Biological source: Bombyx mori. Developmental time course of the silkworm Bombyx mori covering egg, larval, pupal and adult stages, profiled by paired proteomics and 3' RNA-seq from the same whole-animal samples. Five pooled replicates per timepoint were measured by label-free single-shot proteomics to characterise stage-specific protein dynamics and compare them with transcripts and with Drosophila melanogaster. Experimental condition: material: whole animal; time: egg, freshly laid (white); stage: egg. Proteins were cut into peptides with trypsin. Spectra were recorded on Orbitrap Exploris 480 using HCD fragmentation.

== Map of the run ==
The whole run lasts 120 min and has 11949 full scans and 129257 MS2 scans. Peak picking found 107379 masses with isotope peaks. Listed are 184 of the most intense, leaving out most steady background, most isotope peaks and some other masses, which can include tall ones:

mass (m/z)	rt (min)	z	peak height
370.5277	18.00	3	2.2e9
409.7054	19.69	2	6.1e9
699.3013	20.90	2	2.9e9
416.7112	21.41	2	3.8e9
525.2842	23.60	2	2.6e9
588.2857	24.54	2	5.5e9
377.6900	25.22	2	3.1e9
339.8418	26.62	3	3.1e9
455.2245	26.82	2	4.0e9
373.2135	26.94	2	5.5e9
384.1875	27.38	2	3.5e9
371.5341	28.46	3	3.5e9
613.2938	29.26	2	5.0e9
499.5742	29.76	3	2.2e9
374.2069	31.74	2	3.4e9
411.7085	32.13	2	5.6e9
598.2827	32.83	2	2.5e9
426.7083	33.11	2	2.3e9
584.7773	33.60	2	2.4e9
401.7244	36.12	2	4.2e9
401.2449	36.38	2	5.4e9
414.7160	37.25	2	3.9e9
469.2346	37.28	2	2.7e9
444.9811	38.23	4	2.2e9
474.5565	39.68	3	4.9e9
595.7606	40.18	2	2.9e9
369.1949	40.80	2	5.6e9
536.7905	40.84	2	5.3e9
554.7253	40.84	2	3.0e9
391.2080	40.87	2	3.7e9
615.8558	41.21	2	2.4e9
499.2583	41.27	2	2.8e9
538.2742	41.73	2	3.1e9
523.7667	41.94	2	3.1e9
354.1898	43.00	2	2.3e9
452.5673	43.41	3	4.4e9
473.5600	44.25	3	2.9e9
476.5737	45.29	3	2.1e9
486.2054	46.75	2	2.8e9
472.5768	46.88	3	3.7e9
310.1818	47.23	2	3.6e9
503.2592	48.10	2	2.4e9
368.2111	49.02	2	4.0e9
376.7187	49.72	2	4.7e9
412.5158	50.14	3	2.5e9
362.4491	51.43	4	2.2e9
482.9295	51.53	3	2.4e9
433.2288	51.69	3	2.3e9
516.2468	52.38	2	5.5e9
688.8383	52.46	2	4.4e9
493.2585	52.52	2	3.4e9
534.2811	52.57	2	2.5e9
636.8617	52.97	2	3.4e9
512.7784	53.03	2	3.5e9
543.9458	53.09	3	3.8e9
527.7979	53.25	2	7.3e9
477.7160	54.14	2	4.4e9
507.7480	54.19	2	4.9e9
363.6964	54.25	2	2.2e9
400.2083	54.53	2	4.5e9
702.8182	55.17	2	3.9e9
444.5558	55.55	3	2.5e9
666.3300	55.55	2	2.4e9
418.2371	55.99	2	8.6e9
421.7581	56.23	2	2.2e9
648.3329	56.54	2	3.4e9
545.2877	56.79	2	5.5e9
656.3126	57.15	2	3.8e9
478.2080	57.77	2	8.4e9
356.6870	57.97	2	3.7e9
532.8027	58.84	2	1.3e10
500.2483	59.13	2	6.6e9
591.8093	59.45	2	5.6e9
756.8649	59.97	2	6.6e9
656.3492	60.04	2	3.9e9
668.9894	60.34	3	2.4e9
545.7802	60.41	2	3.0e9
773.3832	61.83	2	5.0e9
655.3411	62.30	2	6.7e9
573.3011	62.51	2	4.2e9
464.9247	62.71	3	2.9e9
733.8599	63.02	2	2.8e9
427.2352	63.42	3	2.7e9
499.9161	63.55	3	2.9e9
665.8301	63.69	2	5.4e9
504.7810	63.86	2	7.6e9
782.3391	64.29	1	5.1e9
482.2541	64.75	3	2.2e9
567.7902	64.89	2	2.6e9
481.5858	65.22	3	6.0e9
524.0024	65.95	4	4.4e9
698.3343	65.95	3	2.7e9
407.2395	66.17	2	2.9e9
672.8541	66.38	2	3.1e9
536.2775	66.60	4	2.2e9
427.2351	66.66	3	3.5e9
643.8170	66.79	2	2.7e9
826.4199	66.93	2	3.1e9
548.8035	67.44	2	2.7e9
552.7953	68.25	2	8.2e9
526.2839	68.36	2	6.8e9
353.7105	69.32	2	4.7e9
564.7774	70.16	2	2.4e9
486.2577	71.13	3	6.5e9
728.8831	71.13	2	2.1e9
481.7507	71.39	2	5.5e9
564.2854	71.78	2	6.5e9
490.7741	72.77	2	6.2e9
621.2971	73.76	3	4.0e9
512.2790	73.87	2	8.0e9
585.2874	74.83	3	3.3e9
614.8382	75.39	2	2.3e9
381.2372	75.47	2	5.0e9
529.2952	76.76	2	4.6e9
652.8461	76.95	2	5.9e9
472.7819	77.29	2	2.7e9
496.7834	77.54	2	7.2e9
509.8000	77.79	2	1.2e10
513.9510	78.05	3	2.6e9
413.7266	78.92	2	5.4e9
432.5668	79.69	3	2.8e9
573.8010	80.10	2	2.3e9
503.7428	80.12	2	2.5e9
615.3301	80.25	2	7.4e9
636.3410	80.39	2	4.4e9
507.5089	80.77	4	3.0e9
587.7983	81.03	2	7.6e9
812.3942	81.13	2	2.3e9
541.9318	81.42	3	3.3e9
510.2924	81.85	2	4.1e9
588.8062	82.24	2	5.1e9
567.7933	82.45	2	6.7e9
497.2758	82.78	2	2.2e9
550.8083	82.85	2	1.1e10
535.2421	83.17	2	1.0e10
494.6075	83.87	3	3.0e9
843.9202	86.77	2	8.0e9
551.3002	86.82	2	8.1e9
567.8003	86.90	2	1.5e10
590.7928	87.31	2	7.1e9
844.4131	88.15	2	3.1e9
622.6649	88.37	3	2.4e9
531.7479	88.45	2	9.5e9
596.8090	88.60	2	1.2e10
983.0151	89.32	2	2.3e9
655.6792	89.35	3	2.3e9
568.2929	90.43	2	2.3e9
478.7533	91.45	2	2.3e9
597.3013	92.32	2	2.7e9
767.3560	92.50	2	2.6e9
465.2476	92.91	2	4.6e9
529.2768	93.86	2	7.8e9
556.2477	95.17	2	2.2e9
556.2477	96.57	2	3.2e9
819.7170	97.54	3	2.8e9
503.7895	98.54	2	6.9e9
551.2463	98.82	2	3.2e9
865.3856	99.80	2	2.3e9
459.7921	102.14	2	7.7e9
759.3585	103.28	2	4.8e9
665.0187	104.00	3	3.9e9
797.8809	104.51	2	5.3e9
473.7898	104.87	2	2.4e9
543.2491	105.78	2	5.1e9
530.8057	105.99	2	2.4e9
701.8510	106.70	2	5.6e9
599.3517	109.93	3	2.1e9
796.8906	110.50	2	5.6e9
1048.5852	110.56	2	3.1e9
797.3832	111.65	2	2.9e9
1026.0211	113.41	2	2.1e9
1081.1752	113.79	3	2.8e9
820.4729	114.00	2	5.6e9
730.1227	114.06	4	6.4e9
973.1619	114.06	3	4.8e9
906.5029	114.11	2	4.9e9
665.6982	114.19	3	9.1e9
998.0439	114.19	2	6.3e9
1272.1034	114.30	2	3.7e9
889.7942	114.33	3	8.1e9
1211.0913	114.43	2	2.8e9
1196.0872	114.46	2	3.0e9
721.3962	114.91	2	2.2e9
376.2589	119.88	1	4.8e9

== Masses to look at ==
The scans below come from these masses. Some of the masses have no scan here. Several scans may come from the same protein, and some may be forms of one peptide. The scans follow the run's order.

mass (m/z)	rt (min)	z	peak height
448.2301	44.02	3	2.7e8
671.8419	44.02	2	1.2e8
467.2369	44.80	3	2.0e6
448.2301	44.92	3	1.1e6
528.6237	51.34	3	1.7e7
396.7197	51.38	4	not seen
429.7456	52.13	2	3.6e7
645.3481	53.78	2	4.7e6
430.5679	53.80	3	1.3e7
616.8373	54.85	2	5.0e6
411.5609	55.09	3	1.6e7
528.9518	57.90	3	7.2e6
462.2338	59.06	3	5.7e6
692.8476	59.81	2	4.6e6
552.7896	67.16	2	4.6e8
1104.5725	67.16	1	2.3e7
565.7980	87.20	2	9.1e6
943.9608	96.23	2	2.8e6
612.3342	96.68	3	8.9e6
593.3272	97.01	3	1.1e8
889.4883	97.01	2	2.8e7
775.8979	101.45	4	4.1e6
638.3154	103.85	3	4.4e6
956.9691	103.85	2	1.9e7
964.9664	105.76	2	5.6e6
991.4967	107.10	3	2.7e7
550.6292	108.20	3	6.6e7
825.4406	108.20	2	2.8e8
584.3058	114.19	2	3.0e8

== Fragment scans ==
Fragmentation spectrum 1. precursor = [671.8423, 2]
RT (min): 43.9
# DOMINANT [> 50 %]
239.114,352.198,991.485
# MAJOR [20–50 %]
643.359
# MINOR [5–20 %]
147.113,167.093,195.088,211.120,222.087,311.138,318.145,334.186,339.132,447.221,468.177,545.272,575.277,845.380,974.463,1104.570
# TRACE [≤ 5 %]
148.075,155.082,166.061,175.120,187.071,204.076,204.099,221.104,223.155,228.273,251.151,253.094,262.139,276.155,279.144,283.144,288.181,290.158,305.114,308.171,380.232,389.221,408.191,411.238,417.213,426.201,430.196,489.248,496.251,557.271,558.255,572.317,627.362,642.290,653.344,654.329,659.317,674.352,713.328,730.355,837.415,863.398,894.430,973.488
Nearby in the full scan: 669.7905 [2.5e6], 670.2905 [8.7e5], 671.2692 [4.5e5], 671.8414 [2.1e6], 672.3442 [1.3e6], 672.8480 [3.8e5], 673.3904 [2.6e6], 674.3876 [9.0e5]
Likeliest peptide: THLPGYVQNADK - 0.99
Source protein: Peroxiredoxin-5 (732921, Q1HQ45)
What each peak is: 239.114 [b(2)], 991.485 [y(9)], 352.198 [b(3)], 1104.570 [y(10)], 575.277 [y(5)], 974.463 [y(9)-NH3], 147.113 [y(1)], 334.186 [b(3)-H2O], 545.272 [internal PGYVQ], 211.120 [a(2)], 447.221 [y(4)], 318.145 [internal PGY], 894.430 [y(8)], 558.255 [y(5)-NH3], 674.352 [y(6)], 251.151 [internal HL], 221.104 [b(2)-H2O], 417.213 [internal PGYV], 223.155 [internal HL-CO], 659.317 [internal PGYVQN], 262.139 [y(2)], 973.488 [y(9)-H2O], 837.415 [y(7)], 496.251 [y(9) 2+], 557.271 [y(5)-H2O], 155.082 [internal PG], 187.071 [internal AD], 430.196 [y(4)-NH3]

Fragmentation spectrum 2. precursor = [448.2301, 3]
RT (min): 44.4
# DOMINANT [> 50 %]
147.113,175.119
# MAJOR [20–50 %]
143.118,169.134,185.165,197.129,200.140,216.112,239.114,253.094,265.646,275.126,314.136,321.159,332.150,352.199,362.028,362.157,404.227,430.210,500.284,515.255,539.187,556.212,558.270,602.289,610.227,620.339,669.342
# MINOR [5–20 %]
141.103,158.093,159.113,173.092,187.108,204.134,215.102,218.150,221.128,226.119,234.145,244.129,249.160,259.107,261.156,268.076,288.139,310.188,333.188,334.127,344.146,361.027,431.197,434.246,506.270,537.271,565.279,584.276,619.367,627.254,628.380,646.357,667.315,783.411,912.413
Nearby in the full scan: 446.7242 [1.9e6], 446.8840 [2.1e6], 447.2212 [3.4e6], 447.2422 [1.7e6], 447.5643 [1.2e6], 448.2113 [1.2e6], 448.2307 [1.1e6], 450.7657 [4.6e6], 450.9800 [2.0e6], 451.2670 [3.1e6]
Same neutral mass as scan 1, in a different charge state. Recurring here: that scan's b(2), b(3) and y(1).
Likeliest peptide: THLPGYVQNADK - 0.90
Source protein: Peroxiredoxin-5 (732921, Q1HQ45)
What each peak is: 147.113 [y(1)], 352.199 [b(3)], 239.114 [b(2)], 669.342 [b(6)], 506.270 [b(5)], 288.139 [y(5) 2+], 244.129 [y(2)-H2O]

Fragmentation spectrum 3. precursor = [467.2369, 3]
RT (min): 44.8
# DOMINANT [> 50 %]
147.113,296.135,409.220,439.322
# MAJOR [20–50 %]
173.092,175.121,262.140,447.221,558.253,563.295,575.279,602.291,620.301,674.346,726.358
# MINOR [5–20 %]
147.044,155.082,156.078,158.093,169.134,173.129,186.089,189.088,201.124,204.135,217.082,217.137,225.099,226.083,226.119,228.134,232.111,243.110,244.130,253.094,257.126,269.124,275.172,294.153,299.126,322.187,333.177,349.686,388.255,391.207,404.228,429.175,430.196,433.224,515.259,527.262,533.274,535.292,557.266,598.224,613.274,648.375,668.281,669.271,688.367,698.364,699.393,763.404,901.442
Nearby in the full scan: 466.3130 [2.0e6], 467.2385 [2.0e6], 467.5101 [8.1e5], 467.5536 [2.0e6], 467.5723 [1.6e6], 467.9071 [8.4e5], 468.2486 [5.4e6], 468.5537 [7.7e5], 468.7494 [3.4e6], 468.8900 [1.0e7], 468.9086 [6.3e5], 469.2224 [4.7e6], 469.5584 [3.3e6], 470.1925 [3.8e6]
Likeliest peptide: TH[Carbamidomethyl]LPGYVQNADK - 0.45; alternatively [Carbamidomethyl]-THLPGYVQNADK - 0.30
Too few site-determining ions to place the modification firmly.
Source protein: Peroxiredoxin-5 (732921, Q1HQ45), if the peptide is right
What each peak is under the best match: 409.220 [b(3)], 296.135 [b(2)], 147.113 [y(1)], 563.295 [b(5)], 558.253 [y(5)-NH3], 726.358 [b(6)], 575.279 [y(5)], 447.221 [y(4)], 674.346 [y(6)], 262.140 [y(2)], 333.177 [y(3)], 698.364 [a(6)], 557.266 [y(5)-H2O], 155.082 [internal PG], 228.134 [internal VQ], 244.130 [y(2)-H2O], 391.207 [b(3)-H2O], 186.089 [internal NA], 243.110 [internal QN], 158.093 [internal NA-CO], 430.196 [y(4)-NH3], 429.175 [internal QNAD]

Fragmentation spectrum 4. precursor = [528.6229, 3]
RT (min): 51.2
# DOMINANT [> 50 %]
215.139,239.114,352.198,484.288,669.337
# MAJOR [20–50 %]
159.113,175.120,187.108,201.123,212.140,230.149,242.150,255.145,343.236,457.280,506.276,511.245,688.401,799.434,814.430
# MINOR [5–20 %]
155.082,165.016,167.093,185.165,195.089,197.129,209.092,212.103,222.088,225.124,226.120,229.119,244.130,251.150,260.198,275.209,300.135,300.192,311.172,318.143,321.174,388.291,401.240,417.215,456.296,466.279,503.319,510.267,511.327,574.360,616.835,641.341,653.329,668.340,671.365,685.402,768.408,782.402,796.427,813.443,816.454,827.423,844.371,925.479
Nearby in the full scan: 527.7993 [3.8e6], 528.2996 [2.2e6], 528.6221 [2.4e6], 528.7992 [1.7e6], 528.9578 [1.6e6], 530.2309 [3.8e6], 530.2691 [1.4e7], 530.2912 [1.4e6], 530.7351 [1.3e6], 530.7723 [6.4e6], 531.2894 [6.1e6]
Against scan 1, this peptide measures about 241.18 Da heavier. The peaks in common include scan 1's b(2) and b(3). Shifted by that mass, divided by the ion's charge: that scan's y(1) to 388.291 (y(3) here), y(2) to 503.319 (y(4) here), y(4) to 688.401 (y(6) here), y(5) to 816.454 (y(7) here), y(9) 2+ to 616.835 (y(11) 2+ here).
Likeliest peptide: THLPGYVQNADKLK - 0.99
Source protein: Peroxiredoxin-5 (732921, Q1HQ45)
What each peak is: 239.114 [b(2)], 352.198 [b(3)], 669.337 [b(6)], 688.401 [y(6)], 799.434 [y(7)-NH3], 506.276 [b(5)], 816.454 [y(7)], 641.341 [a(6)], 616.835 [y(11) 2+], 388.291 [y(3)], 768.408 [b(7)], 260.198 [y(2)], 574.360 [y(5)], 318.143 [internal PGY], 671.365 [y(6)-NH3], 503.319 [y(4)], 417.215 [internal PGYV]

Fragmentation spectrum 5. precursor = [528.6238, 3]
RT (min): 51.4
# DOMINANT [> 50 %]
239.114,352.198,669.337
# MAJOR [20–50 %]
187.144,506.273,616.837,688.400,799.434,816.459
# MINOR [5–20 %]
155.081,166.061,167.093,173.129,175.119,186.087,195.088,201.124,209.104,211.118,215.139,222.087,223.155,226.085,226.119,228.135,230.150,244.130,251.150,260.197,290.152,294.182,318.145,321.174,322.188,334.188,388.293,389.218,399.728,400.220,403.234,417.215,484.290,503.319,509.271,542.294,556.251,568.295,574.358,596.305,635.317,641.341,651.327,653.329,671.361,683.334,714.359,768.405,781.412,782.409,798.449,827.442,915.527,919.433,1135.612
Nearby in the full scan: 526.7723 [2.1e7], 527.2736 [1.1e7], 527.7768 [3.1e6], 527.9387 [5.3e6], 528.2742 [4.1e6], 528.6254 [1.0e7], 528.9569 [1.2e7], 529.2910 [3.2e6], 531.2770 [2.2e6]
The same precursor as scan 4 and at about the same time. The peaks in common include that scan's b(7), y(2), y(3), y(4), y(5), y(6), y(7) and y(11) 2+.
Likeliest peptide: THLPGYVQNADKLK - 0.99
Source protein: Peroxiredoxin-5 (732921, Q1HQ45)
What each peak is: 239.114 [b(2)], 352.198 [b(3)], 669.337 [b(6)], 688.400 [y(6)], 799.434 [y(7)-NH3], 506.273 [b(5)], 816.459 [y(7)], 616.837 [y(11) 2+], 641.341 [a(6)], 318.145 [internal PGY], 768.405 [b(7)], 388.293 [y(3)], 574.358 [y(5)], 503.319 [y(4)], 260.197 [y(2)], 155.081 [internal PG], 244.130 [internal DK], 400.220 [y(7)-NH3 2+], 251.150 [internal HL], 798.449 [y(7)-H2O], 915.527 [y(8)], 417.215 [internal PGYV], 1135.612 [y(10)], 186.087 [internal NA], 223.155 [internal HL-CO], 334.188 [b(3)-H2O], 228.135 [internal VQ], 399.728 [y(7)-H2O 2+], 211.118 [a(2)], 651.327 [b(6)-H2O]

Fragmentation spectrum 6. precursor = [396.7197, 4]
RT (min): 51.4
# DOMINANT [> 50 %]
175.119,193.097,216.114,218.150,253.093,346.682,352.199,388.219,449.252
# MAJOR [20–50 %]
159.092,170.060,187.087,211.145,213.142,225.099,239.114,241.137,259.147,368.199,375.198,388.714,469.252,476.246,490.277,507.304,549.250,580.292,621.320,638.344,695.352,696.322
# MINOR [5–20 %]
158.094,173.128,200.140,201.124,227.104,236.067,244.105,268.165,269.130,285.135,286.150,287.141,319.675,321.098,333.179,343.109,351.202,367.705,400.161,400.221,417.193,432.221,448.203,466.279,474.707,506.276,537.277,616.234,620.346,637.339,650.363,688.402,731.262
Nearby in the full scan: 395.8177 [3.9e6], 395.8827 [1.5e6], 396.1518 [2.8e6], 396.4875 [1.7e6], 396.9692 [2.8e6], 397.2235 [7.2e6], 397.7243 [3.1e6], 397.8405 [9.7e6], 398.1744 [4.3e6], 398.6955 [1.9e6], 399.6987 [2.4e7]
Same neutral mass as scan 5, in a different charge state and at about the same time. The peaks in common include scan 5's b(2), b(3), b(5) and y(6).
Likeliest peptide: THLPGYVQNADKLK - 0.90
Source protein: Peroxiredoxin-5 (732921, Q1HQ45)
What each peak is: 352.199 [b(3)], 449.252 [b(4)], 239.114 [b(2)], 506.276 [b(5)], 688.402 [y(6)], 400.221 [y(7)-NH3 2+]

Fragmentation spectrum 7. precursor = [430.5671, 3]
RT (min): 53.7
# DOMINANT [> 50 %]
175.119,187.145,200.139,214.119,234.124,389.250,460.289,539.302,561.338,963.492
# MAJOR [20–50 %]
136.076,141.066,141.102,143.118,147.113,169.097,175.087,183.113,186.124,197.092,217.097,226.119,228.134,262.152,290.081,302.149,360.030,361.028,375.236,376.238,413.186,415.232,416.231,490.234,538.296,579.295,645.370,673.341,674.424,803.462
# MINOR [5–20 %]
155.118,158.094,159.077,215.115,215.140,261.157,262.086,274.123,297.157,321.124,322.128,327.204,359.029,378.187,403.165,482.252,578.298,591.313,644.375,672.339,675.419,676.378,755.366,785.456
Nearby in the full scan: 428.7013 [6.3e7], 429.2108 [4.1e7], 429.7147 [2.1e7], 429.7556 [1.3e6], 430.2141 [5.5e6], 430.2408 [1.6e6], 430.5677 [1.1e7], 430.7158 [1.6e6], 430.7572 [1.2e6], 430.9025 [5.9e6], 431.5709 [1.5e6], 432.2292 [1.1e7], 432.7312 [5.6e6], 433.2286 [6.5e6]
Likeliest peptide: VNIC[Carbamidomethyl]ELTAGK[Carbamidomethyl]K - 0.70
Source protein: Peroxiredoxin-5 (732921, Q1HQ45), if the peptide is right
What each peak is: 561.338 [y(5)], 460.289 [y(4)], 214.119 [b(2)], 389.250 [y(3)], 963.492 [y(8)], 674.424 [y(6)], 803.462 [y(7)], 186.124 [a(2)], 147.113 [y(1)], 197.092 [b(2)-NH3], 415.232 [internal TAGK[Carbamidomethyl]], 403.165 [internal IC[Carbamidomethyl]E], 327.204 [b(3)], 785.456 [y(7)-H2O], 482.252 [y(8) 2+]

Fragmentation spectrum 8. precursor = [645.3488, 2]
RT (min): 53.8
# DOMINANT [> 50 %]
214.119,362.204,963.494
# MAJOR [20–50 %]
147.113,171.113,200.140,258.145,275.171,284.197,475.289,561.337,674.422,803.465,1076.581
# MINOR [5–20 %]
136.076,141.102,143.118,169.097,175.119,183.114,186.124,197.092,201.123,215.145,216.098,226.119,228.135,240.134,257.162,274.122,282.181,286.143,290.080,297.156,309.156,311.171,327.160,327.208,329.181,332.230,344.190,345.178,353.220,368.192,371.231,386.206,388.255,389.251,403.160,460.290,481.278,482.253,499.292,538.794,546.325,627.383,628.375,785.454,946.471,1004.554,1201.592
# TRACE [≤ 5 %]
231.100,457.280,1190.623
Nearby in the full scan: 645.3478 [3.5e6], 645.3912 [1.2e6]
Likeliest peptide: VNIC[Carbamidomethyl]ELTAGK[Carbamidomethyl]K - 0.85
Source protein: Peroxiredoxin-5 (732921, Q1HQ45)
What each peak is: 214.119 [b(2)], 963.494 [y(8)], 803.465 [y(7)], 561.337 [y(5)], 147.113 [y(1)], 1076.581 [y(9)], 674.422 [y(6)], 200.140 [internal NI-CO], 389.251 [y(3)], 460.290 [y(4)], 197.092 [b(2)-NH3], 186.124 [a(2)], 482.253 [y(8) 2+], 290.080 [internal C[Carbamidomethyl]E], 228.135 [internal NI], 332.230 [y(2)], 538.794 [y(9) 2+], 785.454 [y(7)-H2O], 274.122 [internal IC[Carbamidomethyl]], 946.471 [y(8)-NH3], 1190.623 [y(10)]

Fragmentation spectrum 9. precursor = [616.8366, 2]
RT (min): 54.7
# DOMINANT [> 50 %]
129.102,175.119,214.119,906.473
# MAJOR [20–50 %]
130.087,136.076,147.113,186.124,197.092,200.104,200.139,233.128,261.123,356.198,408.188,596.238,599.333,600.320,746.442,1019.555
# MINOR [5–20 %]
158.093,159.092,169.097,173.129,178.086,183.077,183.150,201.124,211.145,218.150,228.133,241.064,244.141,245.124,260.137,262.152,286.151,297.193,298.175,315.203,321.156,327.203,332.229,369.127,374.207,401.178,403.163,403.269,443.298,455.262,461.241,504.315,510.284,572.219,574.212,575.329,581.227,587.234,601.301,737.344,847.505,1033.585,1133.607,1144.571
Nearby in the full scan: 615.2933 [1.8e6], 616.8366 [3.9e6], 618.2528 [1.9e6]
Against scan 8, this peptide measures about 57.02 Da lighter. The peaks in common include scan 8's b(2) and y(1). Moved by the same mass: that scan's y(3) to 332.229, y(4) to 403.269, y(5) to 504.315, y(7) to 746.442, y(8) to 906.473.
Likeliest peptide: VNIC[Carbamidomethyl]ELTAGKK - 0.99
Source protein: Peroxiredoxin-5 (732921, Q1HQ45)
What each peak is: 214.119 [b(2)], 906.473 [y(8)], 129.102 [y(1)-H2O], 1019.555 [y(9)], 147.113 [y(1)], 746.442 [y(7)], 186.124 [a(2)], 197.092 [b(2)-NH3], 130.087 [y(1)-NH3], 504.315 [y(5)], 332.229 [y(3)], 403.269 [y(4)], 327.203 [b(3)], 1133.607 [y(10)], 403.163 [internal IC[Carbamidomethyl]E], 510.284 [y(9) 2+], 315.203 [y(3)-NH3]

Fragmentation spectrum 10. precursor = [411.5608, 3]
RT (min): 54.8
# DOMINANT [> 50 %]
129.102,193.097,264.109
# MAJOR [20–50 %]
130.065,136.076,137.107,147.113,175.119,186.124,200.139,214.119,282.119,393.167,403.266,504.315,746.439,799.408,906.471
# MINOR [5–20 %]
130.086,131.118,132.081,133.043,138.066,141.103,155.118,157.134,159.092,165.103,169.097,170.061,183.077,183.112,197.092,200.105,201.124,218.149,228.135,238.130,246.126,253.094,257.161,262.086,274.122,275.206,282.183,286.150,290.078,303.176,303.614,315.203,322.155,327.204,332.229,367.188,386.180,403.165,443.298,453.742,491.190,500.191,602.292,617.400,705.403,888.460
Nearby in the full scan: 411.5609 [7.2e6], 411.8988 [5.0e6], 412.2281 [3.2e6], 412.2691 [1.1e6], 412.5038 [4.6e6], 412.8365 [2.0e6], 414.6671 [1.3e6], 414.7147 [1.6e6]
The same neutral mass as scan 9, at another charge and at about the same time. Shared peaks include that scan's b(2), b(3), y(1), y(3), y(4), y(5), y(7) and y(8).
Likeliest peptide: VNIC[Carbamidomethyl]ELTAGKK - 0.99
Source protein: Peroxiredoxin-5 (732921, Q1HQ45)
What each peak is: 129.102 [y(1)-H2O], 906.471 [y(8)], 504.315 [y(5)], 186.124 [a(2)], 403.266 [y(4)], 147.113 [y(1)], 214.119 [b(2)], 746.439 [y(7)], 130.086 [y(1)-NH3], 617.400 [y(6)], 332.229 [y(3)], 327.204 [b(3)], 275.206 [y(2)], 197.092 [b(2)-NH3], 133.043 [imm C(cam)], 453.742 [y(8) 2+], 403.165 [internal IC[Carbamidomethyl]E], 888.460 [y(8)-H2O], 315.203 [y(3)-NH3], 257.161 [internal AGK]

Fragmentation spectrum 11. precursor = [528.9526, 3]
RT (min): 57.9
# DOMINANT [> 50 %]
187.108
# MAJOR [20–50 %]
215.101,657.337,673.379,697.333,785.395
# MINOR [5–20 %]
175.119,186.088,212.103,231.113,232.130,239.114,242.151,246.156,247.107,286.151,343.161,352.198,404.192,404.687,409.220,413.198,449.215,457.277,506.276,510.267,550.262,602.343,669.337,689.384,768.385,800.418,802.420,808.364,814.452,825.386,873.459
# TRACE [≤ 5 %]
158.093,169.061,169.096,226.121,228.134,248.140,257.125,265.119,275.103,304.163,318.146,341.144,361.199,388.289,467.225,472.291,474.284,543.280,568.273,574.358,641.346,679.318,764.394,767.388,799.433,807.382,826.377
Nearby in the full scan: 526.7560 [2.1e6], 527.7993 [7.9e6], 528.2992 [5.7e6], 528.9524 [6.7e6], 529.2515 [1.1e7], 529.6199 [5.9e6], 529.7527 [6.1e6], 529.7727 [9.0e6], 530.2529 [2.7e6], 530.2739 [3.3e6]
Against scan 6, this peptide measures about 0.99 Da heavier. Shared peaks include scan 6's b(2), b(3) and b(5). Moved by the same mass: that scan's y(6) to 689.384.
Likeliest peptide: THLPGYVQN[Deamidated]ADKLK - 0.85
Source protein: Peroxiredoxin-5 (732921, Q1HQ45)
What each peak is: 352.198 [b(3)], 669.337 [b(6)], 239.114 [b(2)], 689.384 [y(6)], 409.220 [y(7) 2+], 800.418 [y(7)-NH3], 506.276 [b(5)], 641.346 [a(6)], 388.289 [y(3)], 574.358 [y(5)], 799.433 [y(7)-H2O]

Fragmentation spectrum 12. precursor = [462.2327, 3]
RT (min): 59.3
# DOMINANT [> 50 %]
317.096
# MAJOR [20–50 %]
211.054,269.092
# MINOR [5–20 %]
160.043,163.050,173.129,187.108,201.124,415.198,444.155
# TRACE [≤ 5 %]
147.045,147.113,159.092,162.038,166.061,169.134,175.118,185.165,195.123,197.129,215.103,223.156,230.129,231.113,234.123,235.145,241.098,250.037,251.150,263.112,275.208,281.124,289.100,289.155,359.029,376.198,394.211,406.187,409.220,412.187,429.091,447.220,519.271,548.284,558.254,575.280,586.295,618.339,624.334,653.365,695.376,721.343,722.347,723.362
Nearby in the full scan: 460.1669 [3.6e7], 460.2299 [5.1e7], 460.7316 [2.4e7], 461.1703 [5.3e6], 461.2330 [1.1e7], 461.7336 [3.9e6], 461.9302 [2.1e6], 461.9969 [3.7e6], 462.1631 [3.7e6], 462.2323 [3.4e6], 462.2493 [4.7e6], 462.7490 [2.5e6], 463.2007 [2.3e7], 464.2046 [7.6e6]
Likeliest peptide: [Acetyl]-THLPGYVQNADK - 0.40
Source protein: Peroxiredoxin-5 (732921, Q1HQ45), if the peptide is right
What each peak is: 147.113 [y(1)], 394.211 [b(3)], 558.254 [y(5)-NH3], 263.112 [b(2)-H2O], 376.198 [b(3)-H2O], 281.124 [b(2)], 575.280 [y(5)], 548.284 [b(5)], 447.220 [y(4)]

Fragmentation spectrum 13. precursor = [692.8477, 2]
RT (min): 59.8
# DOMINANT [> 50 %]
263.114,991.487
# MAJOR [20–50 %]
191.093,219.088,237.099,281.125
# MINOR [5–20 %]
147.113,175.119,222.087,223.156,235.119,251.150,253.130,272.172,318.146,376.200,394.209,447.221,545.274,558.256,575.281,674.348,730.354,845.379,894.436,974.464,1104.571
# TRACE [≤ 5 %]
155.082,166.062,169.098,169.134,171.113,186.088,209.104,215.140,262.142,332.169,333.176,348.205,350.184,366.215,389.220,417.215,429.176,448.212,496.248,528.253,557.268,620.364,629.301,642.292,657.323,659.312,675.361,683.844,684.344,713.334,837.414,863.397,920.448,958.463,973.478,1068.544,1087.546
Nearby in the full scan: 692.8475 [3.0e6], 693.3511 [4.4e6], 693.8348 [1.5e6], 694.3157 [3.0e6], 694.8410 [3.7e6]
Relative to scan 1, the neutral mass is about 42.01 Da heavier. The peaks in common include scan 1's y(4), y(5), y(6), y(7), y(8), y(9), y(9) 2+ and y(10). Shifted by that mass: that scan's b(2) to 281.125, b(3) to 394.209.
Likeliest peptide: [Acetyl]-THLPGYVQNADK - 0.90
Source protein: Peroxiredoxin-5 (732921, Q1HQ45)
What each peak is: 991.487 [y(9)], 263.114 [b(2)-H2O], 281.125 [b(2)], 1104.571 [y(10)], 394.209 [b(3)], 376.200 [b(3)-H2O], 147.113 [y(1)], 251.150 [internal HL], 974.464 [y(9)-NH3], 223.156 [internal HL-CO], 575.281 [y(5)], 674.348 [y(6)], 894.436 [y(8)], 447.221 [y(4)], 253.130 [a(2)], 545.274 [internal PGYVQ], 318.146 [internal PGY], 558.256 [y(5)-NH3], 417.215 [internal PGYV], 659.312 [internal PGYVQN], 973.478 [y(9)-H2O], 348.205 [internal HLP], 496.248 [y(9) 2+], 262.142 [y(2)], 333.176 [y(3)], 366.215 [a(3)], 557.268 [y(5)-H2O], 837.414 [y(7)], 155.082 [internal PG], 1087.546 [y(10)-NH3], 429.176 [internal QNAD], 186.088 [internal NA], 684.344 [precursor-H2O 2+ iso1], 683.844 [precursor-H2O 2+], 657.323 [y(6)-NH3]

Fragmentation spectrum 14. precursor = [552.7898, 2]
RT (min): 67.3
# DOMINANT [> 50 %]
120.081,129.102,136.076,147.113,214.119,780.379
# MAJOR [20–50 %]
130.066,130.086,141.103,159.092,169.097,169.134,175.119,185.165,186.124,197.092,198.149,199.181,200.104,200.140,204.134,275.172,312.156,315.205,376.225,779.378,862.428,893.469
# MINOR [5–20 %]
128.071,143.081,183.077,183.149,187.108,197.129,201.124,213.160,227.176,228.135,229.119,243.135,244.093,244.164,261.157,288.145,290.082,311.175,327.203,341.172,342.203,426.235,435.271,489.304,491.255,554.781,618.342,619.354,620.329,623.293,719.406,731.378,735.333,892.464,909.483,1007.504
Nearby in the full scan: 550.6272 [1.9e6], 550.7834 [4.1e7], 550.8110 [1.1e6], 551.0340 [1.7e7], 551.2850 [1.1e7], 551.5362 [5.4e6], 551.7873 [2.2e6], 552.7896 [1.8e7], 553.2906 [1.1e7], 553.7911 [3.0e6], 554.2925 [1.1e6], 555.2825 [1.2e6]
Compared with scan 9, this peptide measures about 128.09 Da lighter. The peaks in common include scan 9's b(2), b(3) and y(1). Shifted by that mass: that scan's y(3) to 204.134 (y(2) here), y(4) to 275.172 (y(3) here), y(7) to 618.342 (y(6) here).
Likeliest peptide: VNIC[Carbamidomethyl]ELTAGK - 0.99
Source protein: Peroxiredoxin-5 (732921, Q1HQ45)
What each peak is: 214.119 [b(2)], 129.102 [y(1)-H2O], 147.113 [y(1)], 130.086 [y(1)-NH3], 186.124 [a(2)], 204.134 [y(2)], 275.172 [y(3)], 197.092 [b(2)-NH3], 187.108 [y(2)-NH3], 327.203 [b(3)], 489.304 [y(5)], 618.342 [y(6)]

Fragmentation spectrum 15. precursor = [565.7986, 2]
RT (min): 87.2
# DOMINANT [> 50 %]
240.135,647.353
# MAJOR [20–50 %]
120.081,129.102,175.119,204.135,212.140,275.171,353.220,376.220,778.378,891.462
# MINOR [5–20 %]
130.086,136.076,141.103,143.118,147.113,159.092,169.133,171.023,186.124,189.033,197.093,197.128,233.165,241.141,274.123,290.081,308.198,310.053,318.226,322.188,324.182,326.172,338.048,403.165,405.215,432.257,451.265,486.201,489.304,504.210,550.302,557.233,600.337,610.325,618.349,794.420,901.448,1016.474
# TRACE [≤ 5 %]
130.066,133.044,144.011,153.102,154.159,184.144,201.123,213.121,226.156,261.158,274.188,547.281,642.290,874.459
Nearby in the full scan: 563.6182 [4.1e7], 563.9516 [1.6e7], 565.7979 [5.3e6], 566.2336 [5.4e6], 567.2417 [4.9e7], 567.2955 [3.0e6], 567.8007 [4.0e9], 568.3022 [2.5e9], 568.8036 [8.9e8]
Compared with scan 14, this peptide measures about 26.02 Da heavier. Shared peaks include that scan's y(1), y(2), y(3), y(5) and y(6). Shifted by that mass: scan 14's b(2) to 240.135, b(3) to 353.220.
Likeliest peptide: [Delta:H(2)C(2)]-VNIC[Carbamidomethyl]ELTAGK - 0.90
Source protein: Peroxiredoxin-5 (732921, Q1HQ45)
What each peak is: 240.135 [b(2)], 212.140 [a(2)], 778.378 [y(7)], 376.220 [y(4)], 204.135 [y(2)], 129.102 [y(1)-H2O], 891.462 [y(8)], 275.171 [y(3)], 353.220 [b(3)], 403.165 [internal IC[Carbamidomethyl]E], 618.349 [y(6)], 147.113 [y(1)], 290.081 [internal C[Carbamidomethyl]E], 489.304 [y(5)], 130.086 [y(1)-NH3], 186.124 [y(2)-H2O], 274.123 [internal IC[Carbamidomethyl]], 600.337 [y(6)-H2O], 504.210 [internal C[Carbamidomethyl]ELT], 133.044 [imm C(cam)], 642.290 [b(5)]

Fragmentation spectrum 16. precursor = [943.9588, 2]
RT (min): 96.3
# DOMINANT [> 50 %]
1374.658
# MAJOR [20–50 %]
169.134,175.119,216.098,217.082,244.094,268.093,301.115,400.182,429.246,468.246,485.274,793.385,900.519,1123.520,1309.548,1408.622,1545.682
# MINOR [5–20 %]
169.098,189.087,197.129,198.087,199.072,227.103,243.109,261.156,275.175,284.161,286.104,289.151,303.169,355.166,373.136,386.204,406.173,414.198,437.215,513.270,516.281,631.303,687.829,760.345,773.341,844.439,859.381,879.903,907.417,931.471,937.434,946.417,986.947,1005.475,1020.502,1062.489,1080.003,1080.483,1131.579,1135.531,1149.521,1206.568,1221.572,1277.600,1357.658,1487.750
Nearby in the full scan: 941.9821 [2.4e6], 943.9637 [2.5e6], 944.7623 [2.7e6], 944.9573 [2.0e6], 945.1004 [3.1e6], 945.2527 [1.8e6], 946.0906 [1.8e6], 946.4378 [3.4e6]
Likeliest peptide: VGDQLPAADLFEDSPANK - 0.99
Source protein: Peroxiredoxin-5 (732921, Q1HQ45)
What each peak is: 1374.658 [y(13)], 301.115 [internal GDQ], 468.246 [internal PAADL], 400.182 [b(4)], 429.246 [y(4)], 485.274 [a(5)], 516.281 [y(5)], 513.270 [b(5)], 414.198 [internal GDQL], 1206.568 [y(11)], 907.417 [y(8)], 760.345 [y(7)], 1020.502 [y(9)], 1277.600 [y(12)], 1135.531 [y(10)], 1487.750 [y(14)], 687.829 [y(13) 2+], 631.303 [y(6)], 261.156 [y(2)]
Probably mixed in: DTSSPVSSVVDNVHVC[Carbamidomethyl]SGPDAGLDFDR [z=3] - 175.119 [y(1)], 217.082 [b(2)], 437.215 [y(3)], 793.385 [y(7)], 1062.489 [y(10)], 1149.521 [y(11)], 1309.548 [y(12)], 1408.622 [y(13)], 1545.682 [y(14)]

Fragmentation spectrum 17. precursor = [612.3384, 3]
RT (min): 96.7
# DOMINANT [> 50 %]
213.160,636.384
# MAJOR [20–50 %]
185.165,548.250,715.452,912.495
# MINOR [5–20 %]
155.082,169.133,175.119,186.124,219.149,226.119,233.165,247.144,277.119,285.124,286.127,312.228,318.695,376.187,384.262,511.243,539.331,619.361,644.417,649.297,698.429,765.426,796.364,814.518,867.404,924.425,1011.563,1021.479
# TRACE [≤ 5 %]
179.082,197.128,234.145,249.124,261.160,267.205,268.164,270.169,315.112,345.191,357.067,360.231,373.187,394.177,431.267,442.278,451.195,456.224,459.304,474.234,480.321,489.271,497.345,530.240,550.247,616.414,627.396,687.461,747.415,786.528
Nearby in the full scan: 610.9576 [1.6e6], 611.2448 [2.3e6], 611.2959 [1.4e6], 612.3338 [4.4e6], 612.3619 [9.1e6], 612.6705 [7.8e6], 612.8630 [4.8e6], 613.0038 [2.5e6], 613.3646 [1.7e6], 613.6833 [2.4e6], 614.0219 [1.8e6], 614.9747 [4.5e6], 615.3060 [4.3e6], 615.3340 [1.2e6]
Likeliest peptide: [Carbamidomethyl]-KVVLFAVPGAFTPGC[Carbamidomethyl]SK - 0.60; alternatively K[Carbamidomethyl]VVLFAVPGAFTPGC[Carbamidomethyl]SK - 0.30
Too few site-determining ions to place the modification firmly.
Source protein: Peroxiredoxin-5 (732921, Q1HQ45)
What each peak is under the best match: 548.250 [y(5)], 715.452 [b(6)], 226.119 [internal PGA], 1021.479 [y(10)], 924.425 [y(9)], 312.228 [internal VVL], 511.243 [y(10) 2+], 649.297 [y(6)], 814.518 [b(7)], 644.417 [b(5)], 796.364 [y(7)], 384.262 [b(3)], 186.124 [b(1)], 698.429 [b(6)-NH3], 867.404 [y(8)], 451.195 [y(4)], 268.164 [b(2)-NH3], 497.345 [b(4)], 480.321 [b(4)-NH3], 360.231 [internal VLF], 373.187 [internal PGAF], 687.461 [a(6)], 315.112 [internal PGC[Carbamidomethyl]], 394.177 [y(3)], 474.234 [internal PGAFT], 786.528 [a(7)], 530.240 [y(5)-H2O], 431.267 [internal VLFA], 234.145 [y(2)]

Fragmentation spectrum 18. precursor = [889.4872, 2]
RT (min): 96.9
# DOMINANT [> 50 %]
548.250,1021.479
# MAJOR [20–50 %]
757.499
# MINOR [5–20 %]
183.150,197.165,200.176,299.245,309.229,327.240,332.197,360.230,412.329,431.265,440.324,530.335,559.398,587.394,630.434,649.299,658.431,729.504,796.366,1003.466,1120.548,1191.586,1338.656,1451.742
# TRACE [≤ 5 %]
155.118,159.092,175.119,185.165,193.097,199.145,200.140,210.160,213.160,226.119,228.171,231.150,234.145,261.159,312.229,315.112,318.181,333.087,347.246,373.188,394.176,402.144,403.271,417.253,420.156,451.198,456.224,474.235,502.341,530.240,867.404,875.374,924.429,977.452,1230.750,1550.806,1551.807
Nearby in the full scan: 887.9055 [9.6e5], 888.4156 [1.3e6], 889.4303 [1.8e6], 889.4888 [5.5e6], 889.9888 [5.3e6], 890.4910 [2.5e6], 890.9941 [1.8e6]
Likeliest peptide: KVVLFAVPGAFTPGC[Carbamidomethyl]SK - 0.99
Source protein: Peroxiredoxin-5 (732921, Q1HQ45)
What each peak is: 1021.479 [y(10)], 548.250 [y(5)], 757.499 [b(7)], 658.431 [b(6)], 1120.548 [y(11)], 431.265 [internal VLFA], 649.299 [y(6)], 1191.586 [y(12)], 1338.656 [y(13)], 327.240 [b(3)], 440.324 [b(4)], 729.504 [a(7)], 412.329 [a(4)], 309.229 [b(3)-H2O], 587.394 [b(5)], 630.434 [a(6)], 200.176 [a(2)], 360.230 [internal VLF], 796.366 [y(7)], 559.398 [a(5)], 299.245 [a(3)], 1451.742 [y(14)], 1003.466 [y(10)-H2O], 332.197 [internal LFA], 530.240 [y(5)-H2O], 924.429 [y(9)], 228.171 [b(2)], 213.160 [internal VL], 234.145 [y(2)], 315.112 [internal PGC[Carbamidomethyl]], 474.235 [internal PGAFT], 1551.807 [y(15) iso1], 394.176 [y(3)], 210.160 [b(2)-H2O], 1550.806 [y(15)], 451.198 [y(4)], 199.145 [internal VV], 867.404 [y(8)], 226.119 [internal PGA], 373.188 [internal PGAF], 318.181 [internal FAV], 261.159 [internal LF], 185.165 [internal VL-CO], 312.229 [internal VVL], 402.144 [internal PGC[Carbamidomethyl]S]

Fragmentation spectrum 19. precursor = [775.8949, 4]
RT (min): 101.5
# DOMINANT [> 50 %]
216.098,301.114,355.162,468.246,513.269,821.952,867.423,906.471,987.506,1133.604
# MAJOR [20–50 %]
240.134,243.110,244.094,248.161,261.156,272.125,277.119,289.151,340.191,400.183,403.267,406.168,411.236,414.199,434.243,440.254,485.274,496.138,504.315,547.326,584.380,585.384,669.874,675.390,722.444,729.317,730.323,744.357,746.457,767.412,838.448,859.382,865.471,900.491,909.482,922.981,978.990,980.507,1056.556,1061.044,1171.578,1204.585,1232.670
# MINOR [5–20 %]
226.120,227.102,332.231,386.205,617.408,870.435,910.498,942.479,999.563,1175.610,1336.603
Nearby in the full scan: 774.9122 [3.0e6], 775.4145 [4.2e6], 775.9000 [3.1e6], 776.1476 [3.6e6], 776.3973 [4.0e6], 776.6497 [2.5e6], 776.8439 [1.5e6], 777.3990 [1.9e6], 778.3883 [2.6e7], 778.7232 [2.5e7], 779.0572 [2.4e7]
Relative to scan 10, the neutral mass is about 1867.89 Da heavier. The peaks in common include scan 10's y(3), y(4), y(5) and y(8).
Likeliest peptide: VGDQLPAADLFEDSPANKVNIC[Carbamidomethyl]ELTAGKK - 0.99
Source protein: Peroxiredoxin-5 (732921, Q1HQ45)
What each peak is: 355.162 [internal PAAD], 468.246 [internal PAADL], 513.269 [b(5)], 821.952 [y(15) 2+], 906.471 [y(8)], 301.114 [internal GDQ], 987.506 [y(18) 2+], 1133.604 [y(10)], 867.423 [b(9)], 922.981 [y(17) 2+], 865.471 [y(16) 2+], 1232.670 [y(11)], 980.507 [b(10)], 400.183 [b(4)], 414.199 [internal GDQL], 485.274 [a(5)], 240.134 [internal PAA], 272.125 [b(3)], 1061.044 [y(19) 2+], 504.315 [y(5)], 978.990 [y(18)-NH3 2+], 411.236 [internal PANK], 403.267 [y(4)], 332.231 [y(3)]

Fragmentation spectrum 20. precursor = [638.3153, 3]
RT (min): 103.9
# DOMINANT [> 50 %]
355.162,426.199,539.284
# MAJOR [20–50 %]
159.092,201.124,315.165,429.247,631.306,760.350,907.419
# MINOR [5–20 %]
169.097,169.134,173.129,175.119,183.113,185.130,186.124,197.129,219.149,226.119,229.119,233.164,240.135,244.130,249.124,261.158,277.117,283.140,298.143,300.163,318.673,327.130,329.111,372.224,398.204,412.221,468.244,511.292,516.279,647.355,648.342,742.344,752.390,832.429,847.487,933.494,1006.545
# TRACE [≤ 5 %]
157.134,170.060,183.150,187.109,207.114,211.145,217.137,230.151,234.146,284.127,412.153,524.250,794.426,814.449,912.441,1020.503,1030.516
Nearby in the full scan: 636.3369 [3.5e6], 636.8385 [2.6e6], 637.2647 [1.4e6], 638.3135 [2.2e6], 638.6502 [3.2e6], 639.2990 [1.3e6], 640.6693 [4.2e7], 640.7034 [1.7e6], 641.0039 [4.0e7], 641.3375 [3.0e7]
Relative to scan 16, this peptide measures about 26.02 Da heavier. Shared peaks include scan 16's y(2), y(4), y(5), y(6), y(7), y(8) and y(9). Moved by the same mass: scan 16's b(4) to 426.199, b(5) to 539.284.
Likeliest peptide: [Delta:H(2)C(2)]-VGDQLPAADLFEDSPANK - 0.90
Source protein: Peroxiredoxin-5 (732921, Q1HQ45)
What each peak is: 426.199 [b(4)], 539.284 [b(5)], 355.162 [internal PAAD], 429.247 [y(4)], 907.419 [y(8)], 760.350 [y(7)], 631.306 [y(6)], 201.124 [internal DL-CO], 315.165 [y(3)-NH3], 516.279 [y(5)], 261.158 [y(2)], 169.097 [internal PA], 183.113 [b(2)], 398.204 [a(4)], 468.244 [internal PAADL], 283.140 [internal PAN], 277.117 [internal FE], 412.221 [y(4)-NH3], 511.292 [a(5)], 229.119 [internal DL], 298.143 [b(3)], 249.124 [internal FE-CO], 240.135 [internal PAA], 742.344 [y(7)-H2O], 244.130 [y(2)-NH3], 183.150 [internal LP-CO], 1020.503 [y(9)], 211.145 [internal LP]

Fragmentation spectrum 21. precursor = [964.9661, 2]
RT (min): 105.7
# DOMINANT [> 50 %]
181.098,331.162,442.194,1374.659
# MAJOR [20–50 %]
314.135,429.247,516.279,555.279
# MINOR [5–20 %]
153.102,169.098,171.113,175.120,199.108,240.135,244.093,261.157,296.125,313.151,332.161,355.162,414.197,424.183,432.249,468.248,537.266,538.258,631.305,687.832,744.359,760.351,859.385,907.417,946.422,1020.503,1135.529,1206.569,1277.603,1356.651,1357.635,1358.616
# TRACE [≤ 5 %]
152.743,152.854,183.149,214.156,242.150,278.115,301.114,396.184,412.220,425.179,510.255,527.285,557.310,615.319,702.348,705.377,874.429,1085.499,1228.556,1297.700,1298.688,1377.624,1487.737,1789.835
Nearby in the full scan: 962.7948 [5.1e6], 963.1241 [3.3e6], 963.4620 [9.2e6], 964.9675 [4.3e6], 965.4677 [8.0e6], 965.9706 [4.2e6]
Against scan 16, the neutral mass is about 42.01 Da heavier. Shared peaks include scan 16's y(8), y(9), y(10), y(11), y(12), y(13), y(13) 2+ and y(14). Shifted by that mass: scan 16's b(4) to 442.194, b(5) to 555.279.
Likeliest peptide: [Acetyl]-VGDQLPAADLFEDSPANK - 0.50
Source protein: Peroxiredoxin-5 (732921, Q1HQ45), if the peptide is right
What each peak is: 442.194 [b(4)], 1374.659 [y(13)], 181.098 [b(2)-H2O], 314.135 [b(3)], 555.279 [b(5)], 429.247 [y(4)], 516.279 [y(5)], 199.108 [b(2)], 355.162 [internal PAAD], 424.183 [b(4)-H2O], 907.417 [y(8)], 760.351 [y(7)], 240.135 [internal PAA], 1020.503 [y(9)], 631.305 [y(6)], 414.197 [a(4)], 1135.529 [y(10)], 169.098 [internal PA], 1357.635 [y(13)-NH3], 296.125 [b(3)-H2O], 1206.569 [y(11)], 171.113 [a(2)], 537.266 [b(5)-H2O], 261.157 [y(2)], 468.248 [internal PAADL], 1277.603 [y(12)], 244.093 [internal DQ], 687.832 [y(13) 2+], 1356.651 [y(13)-H2O], 242.150 [internal QL], 1487.737 [y(14)], 412.220 [y(4)-NH3], 615.319 [internal PAADLF], 527.285 [a(5)], 301.114 [internal GDQ], 214.156 [internal QL-CO]

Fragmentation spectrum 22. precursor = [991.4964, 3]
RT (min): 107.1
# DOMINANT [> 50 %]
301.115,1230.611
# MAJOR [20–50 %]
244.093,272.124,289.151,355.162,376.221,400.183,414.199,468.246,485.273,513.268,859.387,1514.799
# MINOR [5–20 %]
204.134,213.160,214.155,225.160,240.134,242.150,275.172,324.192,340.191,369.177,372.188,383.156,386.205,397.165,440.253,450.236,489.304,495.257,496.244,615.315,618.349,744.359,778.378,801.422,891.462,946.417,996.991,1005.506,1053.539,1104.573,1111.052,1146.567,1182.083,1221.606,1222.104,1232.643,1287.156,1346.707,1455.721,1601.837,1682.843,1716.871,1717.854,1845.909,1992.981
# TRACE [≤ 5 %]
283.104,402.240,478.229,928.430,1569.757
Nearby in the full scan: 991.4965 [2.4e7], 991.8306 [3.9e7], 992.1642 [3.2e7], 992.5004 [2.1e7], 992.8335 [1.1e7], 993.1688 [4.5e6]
Against scan 19, the neutral mass is about 128.08 Da lighter. Recurring here: scan 19's b(3), b(4) and b(5). Shifted by that mass, divided by the ion's charge: that scan's y(8) to 778.378 (y(7) here), y(10) to 1005.506 (y(9) here), y(11) to 1104.573 (y(10) here), y(16) 2+ to 801.422 (y(15) 2+ here), y(19) 2+ to 996.991 (y(18) 2+ here).
Likeliest peptide: VGDQLPAADLFEDSPANKVNIC[Carbamidomethyl]ELTAGK - 0.99
Source protein: Peroxiredoxin-5 (732921, Q1HQ45)
What each peak is: 1230.611 [y(23) 2+], 301.115 [internal GDQ], 400.183 [b(4)], 468.246 [internal PAADL], 355.162 [internal PAAD], 244.093 [internal DQ], 414.199 [internal GDQL], 485.273 [a(5)], 272.124 [b(3)], 513.268 [b(5)], 376.221 [y(4)], 1514.799 [y(14)], 778.378 [y(7)], 1005.506 [y(9)], 1601.837 [y(15)], 275.172 [y(3)], 1222.104 [y(23)-NH3 2+], 204.134 [y(2)], 1104.573 [y(10)], 372.188 [a(4)], 240.134 [internal PAA], 489.304 [y(5)], 214.155 [internal QL-CO], 496.244 [b(5)-NH3], 615.315 [internal PAADLF], 495.257 [b(5)-H2O], 1716.871 [y(16)], 1146.567 [y(21) 2+], 242.150 [internal QL], 1221.606 [y(23)-H2O 2+], 1845.909 [y(17)], 1053.539 [y(19) 2+], 1287.156 [y(24) 2+], 1111.052 [y(20) 2+], 1992.981 [y(18)], 996.991 [y(18) 2+], 891.462 [y(8)], 1182.083 [y(22) 2+], 618.349 [y(6)], 801.422 [y(15) 2+], 383.156 [b(4)-NH3], 1346.707 [y(12)]

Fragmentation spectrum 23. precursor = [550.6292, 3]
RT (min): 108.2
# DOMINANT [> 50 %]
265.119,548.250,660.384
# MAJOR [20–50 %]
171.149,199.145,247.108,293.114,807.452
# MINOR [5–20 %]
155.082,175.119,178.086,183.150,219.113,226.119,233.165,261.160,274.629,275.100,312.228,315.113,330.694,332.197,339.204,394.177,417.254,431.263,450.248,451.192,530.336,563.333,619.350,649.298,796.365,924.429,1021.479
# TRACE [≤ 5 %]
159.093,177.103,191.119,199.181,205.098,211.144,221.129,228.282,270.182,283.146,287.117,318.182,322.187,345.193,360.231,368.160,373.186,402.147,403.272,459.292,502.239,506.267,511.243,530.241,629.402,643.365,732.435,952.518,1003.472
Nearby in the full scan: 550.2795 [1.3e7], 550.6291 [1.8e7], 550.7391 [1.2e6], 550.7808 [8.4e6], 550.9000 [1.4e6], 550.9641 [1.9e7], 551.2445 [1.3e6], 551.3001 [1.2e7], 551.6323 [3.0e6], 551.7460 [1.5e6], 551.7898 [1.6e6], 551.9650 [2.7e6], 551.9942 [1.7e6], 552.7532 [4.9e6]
Relative to scan 18, the neutral mass is about 128.09 Da lighter. Shared peaks include that scan's y(3), y(4), y(5), y(6), y(7), y(9) and y(10). Moved by the same mass: that scan's b(3) to 199.145 (b(2) here), b(4) to 312.228 (b(3) here), b(5) to 459.292 (b(4) here), b(6) to 530.336 (b(5) here), b(7) to 629.402 (b(6) here).
Likeliest peptide: VVLFAVPGAFTPGC[Carbamidomethyl]SK - 0.99
Source protein: Peroxiredoxin-5 (732921, Q1HQ45)
What each peak is: 548.250 [y(5)], 171.149 [a(2)], 199.145 [b(2)], 332.197 [internal LFA], 226.119 [internal PGA], 649.298 [y(6)], 431.263 [internal VLFA], 274.629 [y(5) 2+], 1021.479 [y(10)], 530.336 [b(5)], 315.113 [internal PGC[Carbamidomethyl]], 924.429 [y(9)], 796.365 [y(7)], 451.192 [y(4)], 312.228 [b(3)], 394.177 [y(3)], 373.186 [internal PGAF], 318.182 [internal FAV], 511.243 [y(10) 2+], 502.239 [y(10)-H2O 2+], 629.402 [b(6)], 402.147 [internal PGC[Carbamidomethyl]S], 459.292 [b(4)], 1003.472 [y(10)-H2O], 530.241 [y(5)-H2O], 360.231 [internal VLF]

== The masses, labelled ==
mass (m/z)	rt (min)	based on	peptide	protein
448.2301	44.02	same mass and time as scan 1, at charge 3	THLPGYVQNADK	Peroxiredoxin-5 (Q1HQ45)
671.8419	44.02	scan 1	THLPGYVQNADK	Peroxiredoxin-5 (Q1HQ45)
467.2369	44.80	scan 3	TH[Carbamidomethyl]LPGYVQNADK (only a guess)	Peroxiredoxin-5 (Q1HQ45), if the peptide is right
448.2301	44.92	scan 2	THLPGYVQNADK	Peroxiredoxin-5 (Q1HQ45)
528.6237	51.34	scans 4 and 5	THLPGYVQNADKLK	Peroxiredoxin-5 (Q1HQ45)
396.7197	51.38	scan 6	THLPGYVQNADKLK	Peroxiredoxin-5 (Q1HQ45)
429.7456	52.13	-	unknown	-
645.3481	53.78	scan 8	VNIC[Carbamidomethyl]ELTAGK[Carbamidomethyl]K	Peroxiredoxin-5 (Q1HQ45)
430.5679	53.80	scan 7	VNIC[Carbamidomethyl]ELTAGK[Carbamidomethyl]K (uncertain)	Peroxiredoxin-5 (Q1HQ45), if the peptide is right
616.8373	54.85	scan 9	VNIC[Carbamidomethyl]ELTAGKK	Peroxiredoxin-5 (Q1HQ45)
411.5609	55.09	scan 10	VNIC[Carbamidomethyl]ELTAGKK	Peroxiredoxin-5 (Q1HQ45)
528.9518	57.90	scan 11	THLPGYVQN[Deamidated]ADKLK	Peroxiredoxin-5 (Q1HQ45)
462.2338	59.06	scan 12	[Acetyl]-THLPGYVQNADK (only a guess)	Peroxiredoxin-5 (Q1HQ45), if the peptide is right
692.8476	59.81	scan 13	[Acetyl]-THLPGYVQNADK	Peroxiredoxin-5 (Q1HQ45)
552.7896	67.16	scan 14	VNIC[Carbamidomethyl]ELTAGK	Peroxiredoxin-5 (Q1HQ45)
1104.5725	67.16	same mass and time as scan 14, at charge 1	VNIC[Carbamidomethyl]ELTAGK	Peroxiredoxin-5 (Q1HQ45)
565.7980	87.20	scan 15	[Delta:H(2)C(2)]-VNIC[Carbamidomethyl]ELTAGK	Peroxiredoxin-5 (Q1HQ45)
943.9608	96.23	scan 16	VGDQLPAADLFEDSPANK	Peroxiredoxin-5 (Q1HQ45)
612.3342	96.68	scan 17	[Carbamidomethyl]-KVVLFAVPGAFTPGC[Carbamidomethyl]SK (site uncertain)	Peroxiredoxin-5 (Q1HQ45)
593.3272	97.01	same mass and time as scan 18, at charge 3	KVVLFAVPGAFTPGC[Carbamidomethyl]SK	Peroxiredoxin-5 (Q1HQ45)
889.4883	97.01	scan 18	KVVLFAVPGAFTPGC[Carbamidomethyl]SK	Peroxiredoxin-5 (Q1HQ45)
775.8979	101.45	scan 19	VGDQLPAADLFEDSPANKVNIC[Carbamidomethyl]ELTAGKK	Peroxiredoxin-5 (Q1HQ45)
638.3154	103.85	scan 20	[Delta:H(2)C(2)]-VGDQLPAADLFEDSPANK	Peroxiredoxin-5 (Q1HQ45)
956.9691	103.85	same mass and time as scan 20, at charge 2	[Delta:H(2)C(2)]-VGDQLPAADLFEDSPANK	Peroxiredoxin-5 (Q1HQ45)
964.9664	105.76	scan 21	[Acetyl]-VGDQLPAADLFEDSPANK (uncertain)	Peroxiredoxin-5 (Q1HQ45), if the peptide is right
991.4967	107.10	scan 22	VGDQLPAADLFEDSPANKVNIC[Carbamidomethyl]ELTAGK	Peroxiredoxin-5 (Q1HQ45)
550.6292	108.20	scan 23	VVLFAVPGAFTPGC[Carbamidomethyl]SK	Peroxiredoxin-5 (Q1HQ45)
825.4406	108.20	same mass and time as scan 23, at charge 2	VVLFAVPGAFTPGC[Carbamidomethyl]SK	Peroxiredoxin-5 (Q1HQ45)
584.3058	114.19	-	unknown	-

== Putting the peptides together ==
- Scans 1, 2, 4, 5, 6, 8, 9, 10, 11, 13, 14, 15, 16, 17, 18, 19, 20, 22 and 23: 9 peptides of Peroxiredoxin-5 (732921, Q1HQ45). These scans cover residues 36-94 of its 188 residues. Scans 3, 7, 12 and 21 may belong here too.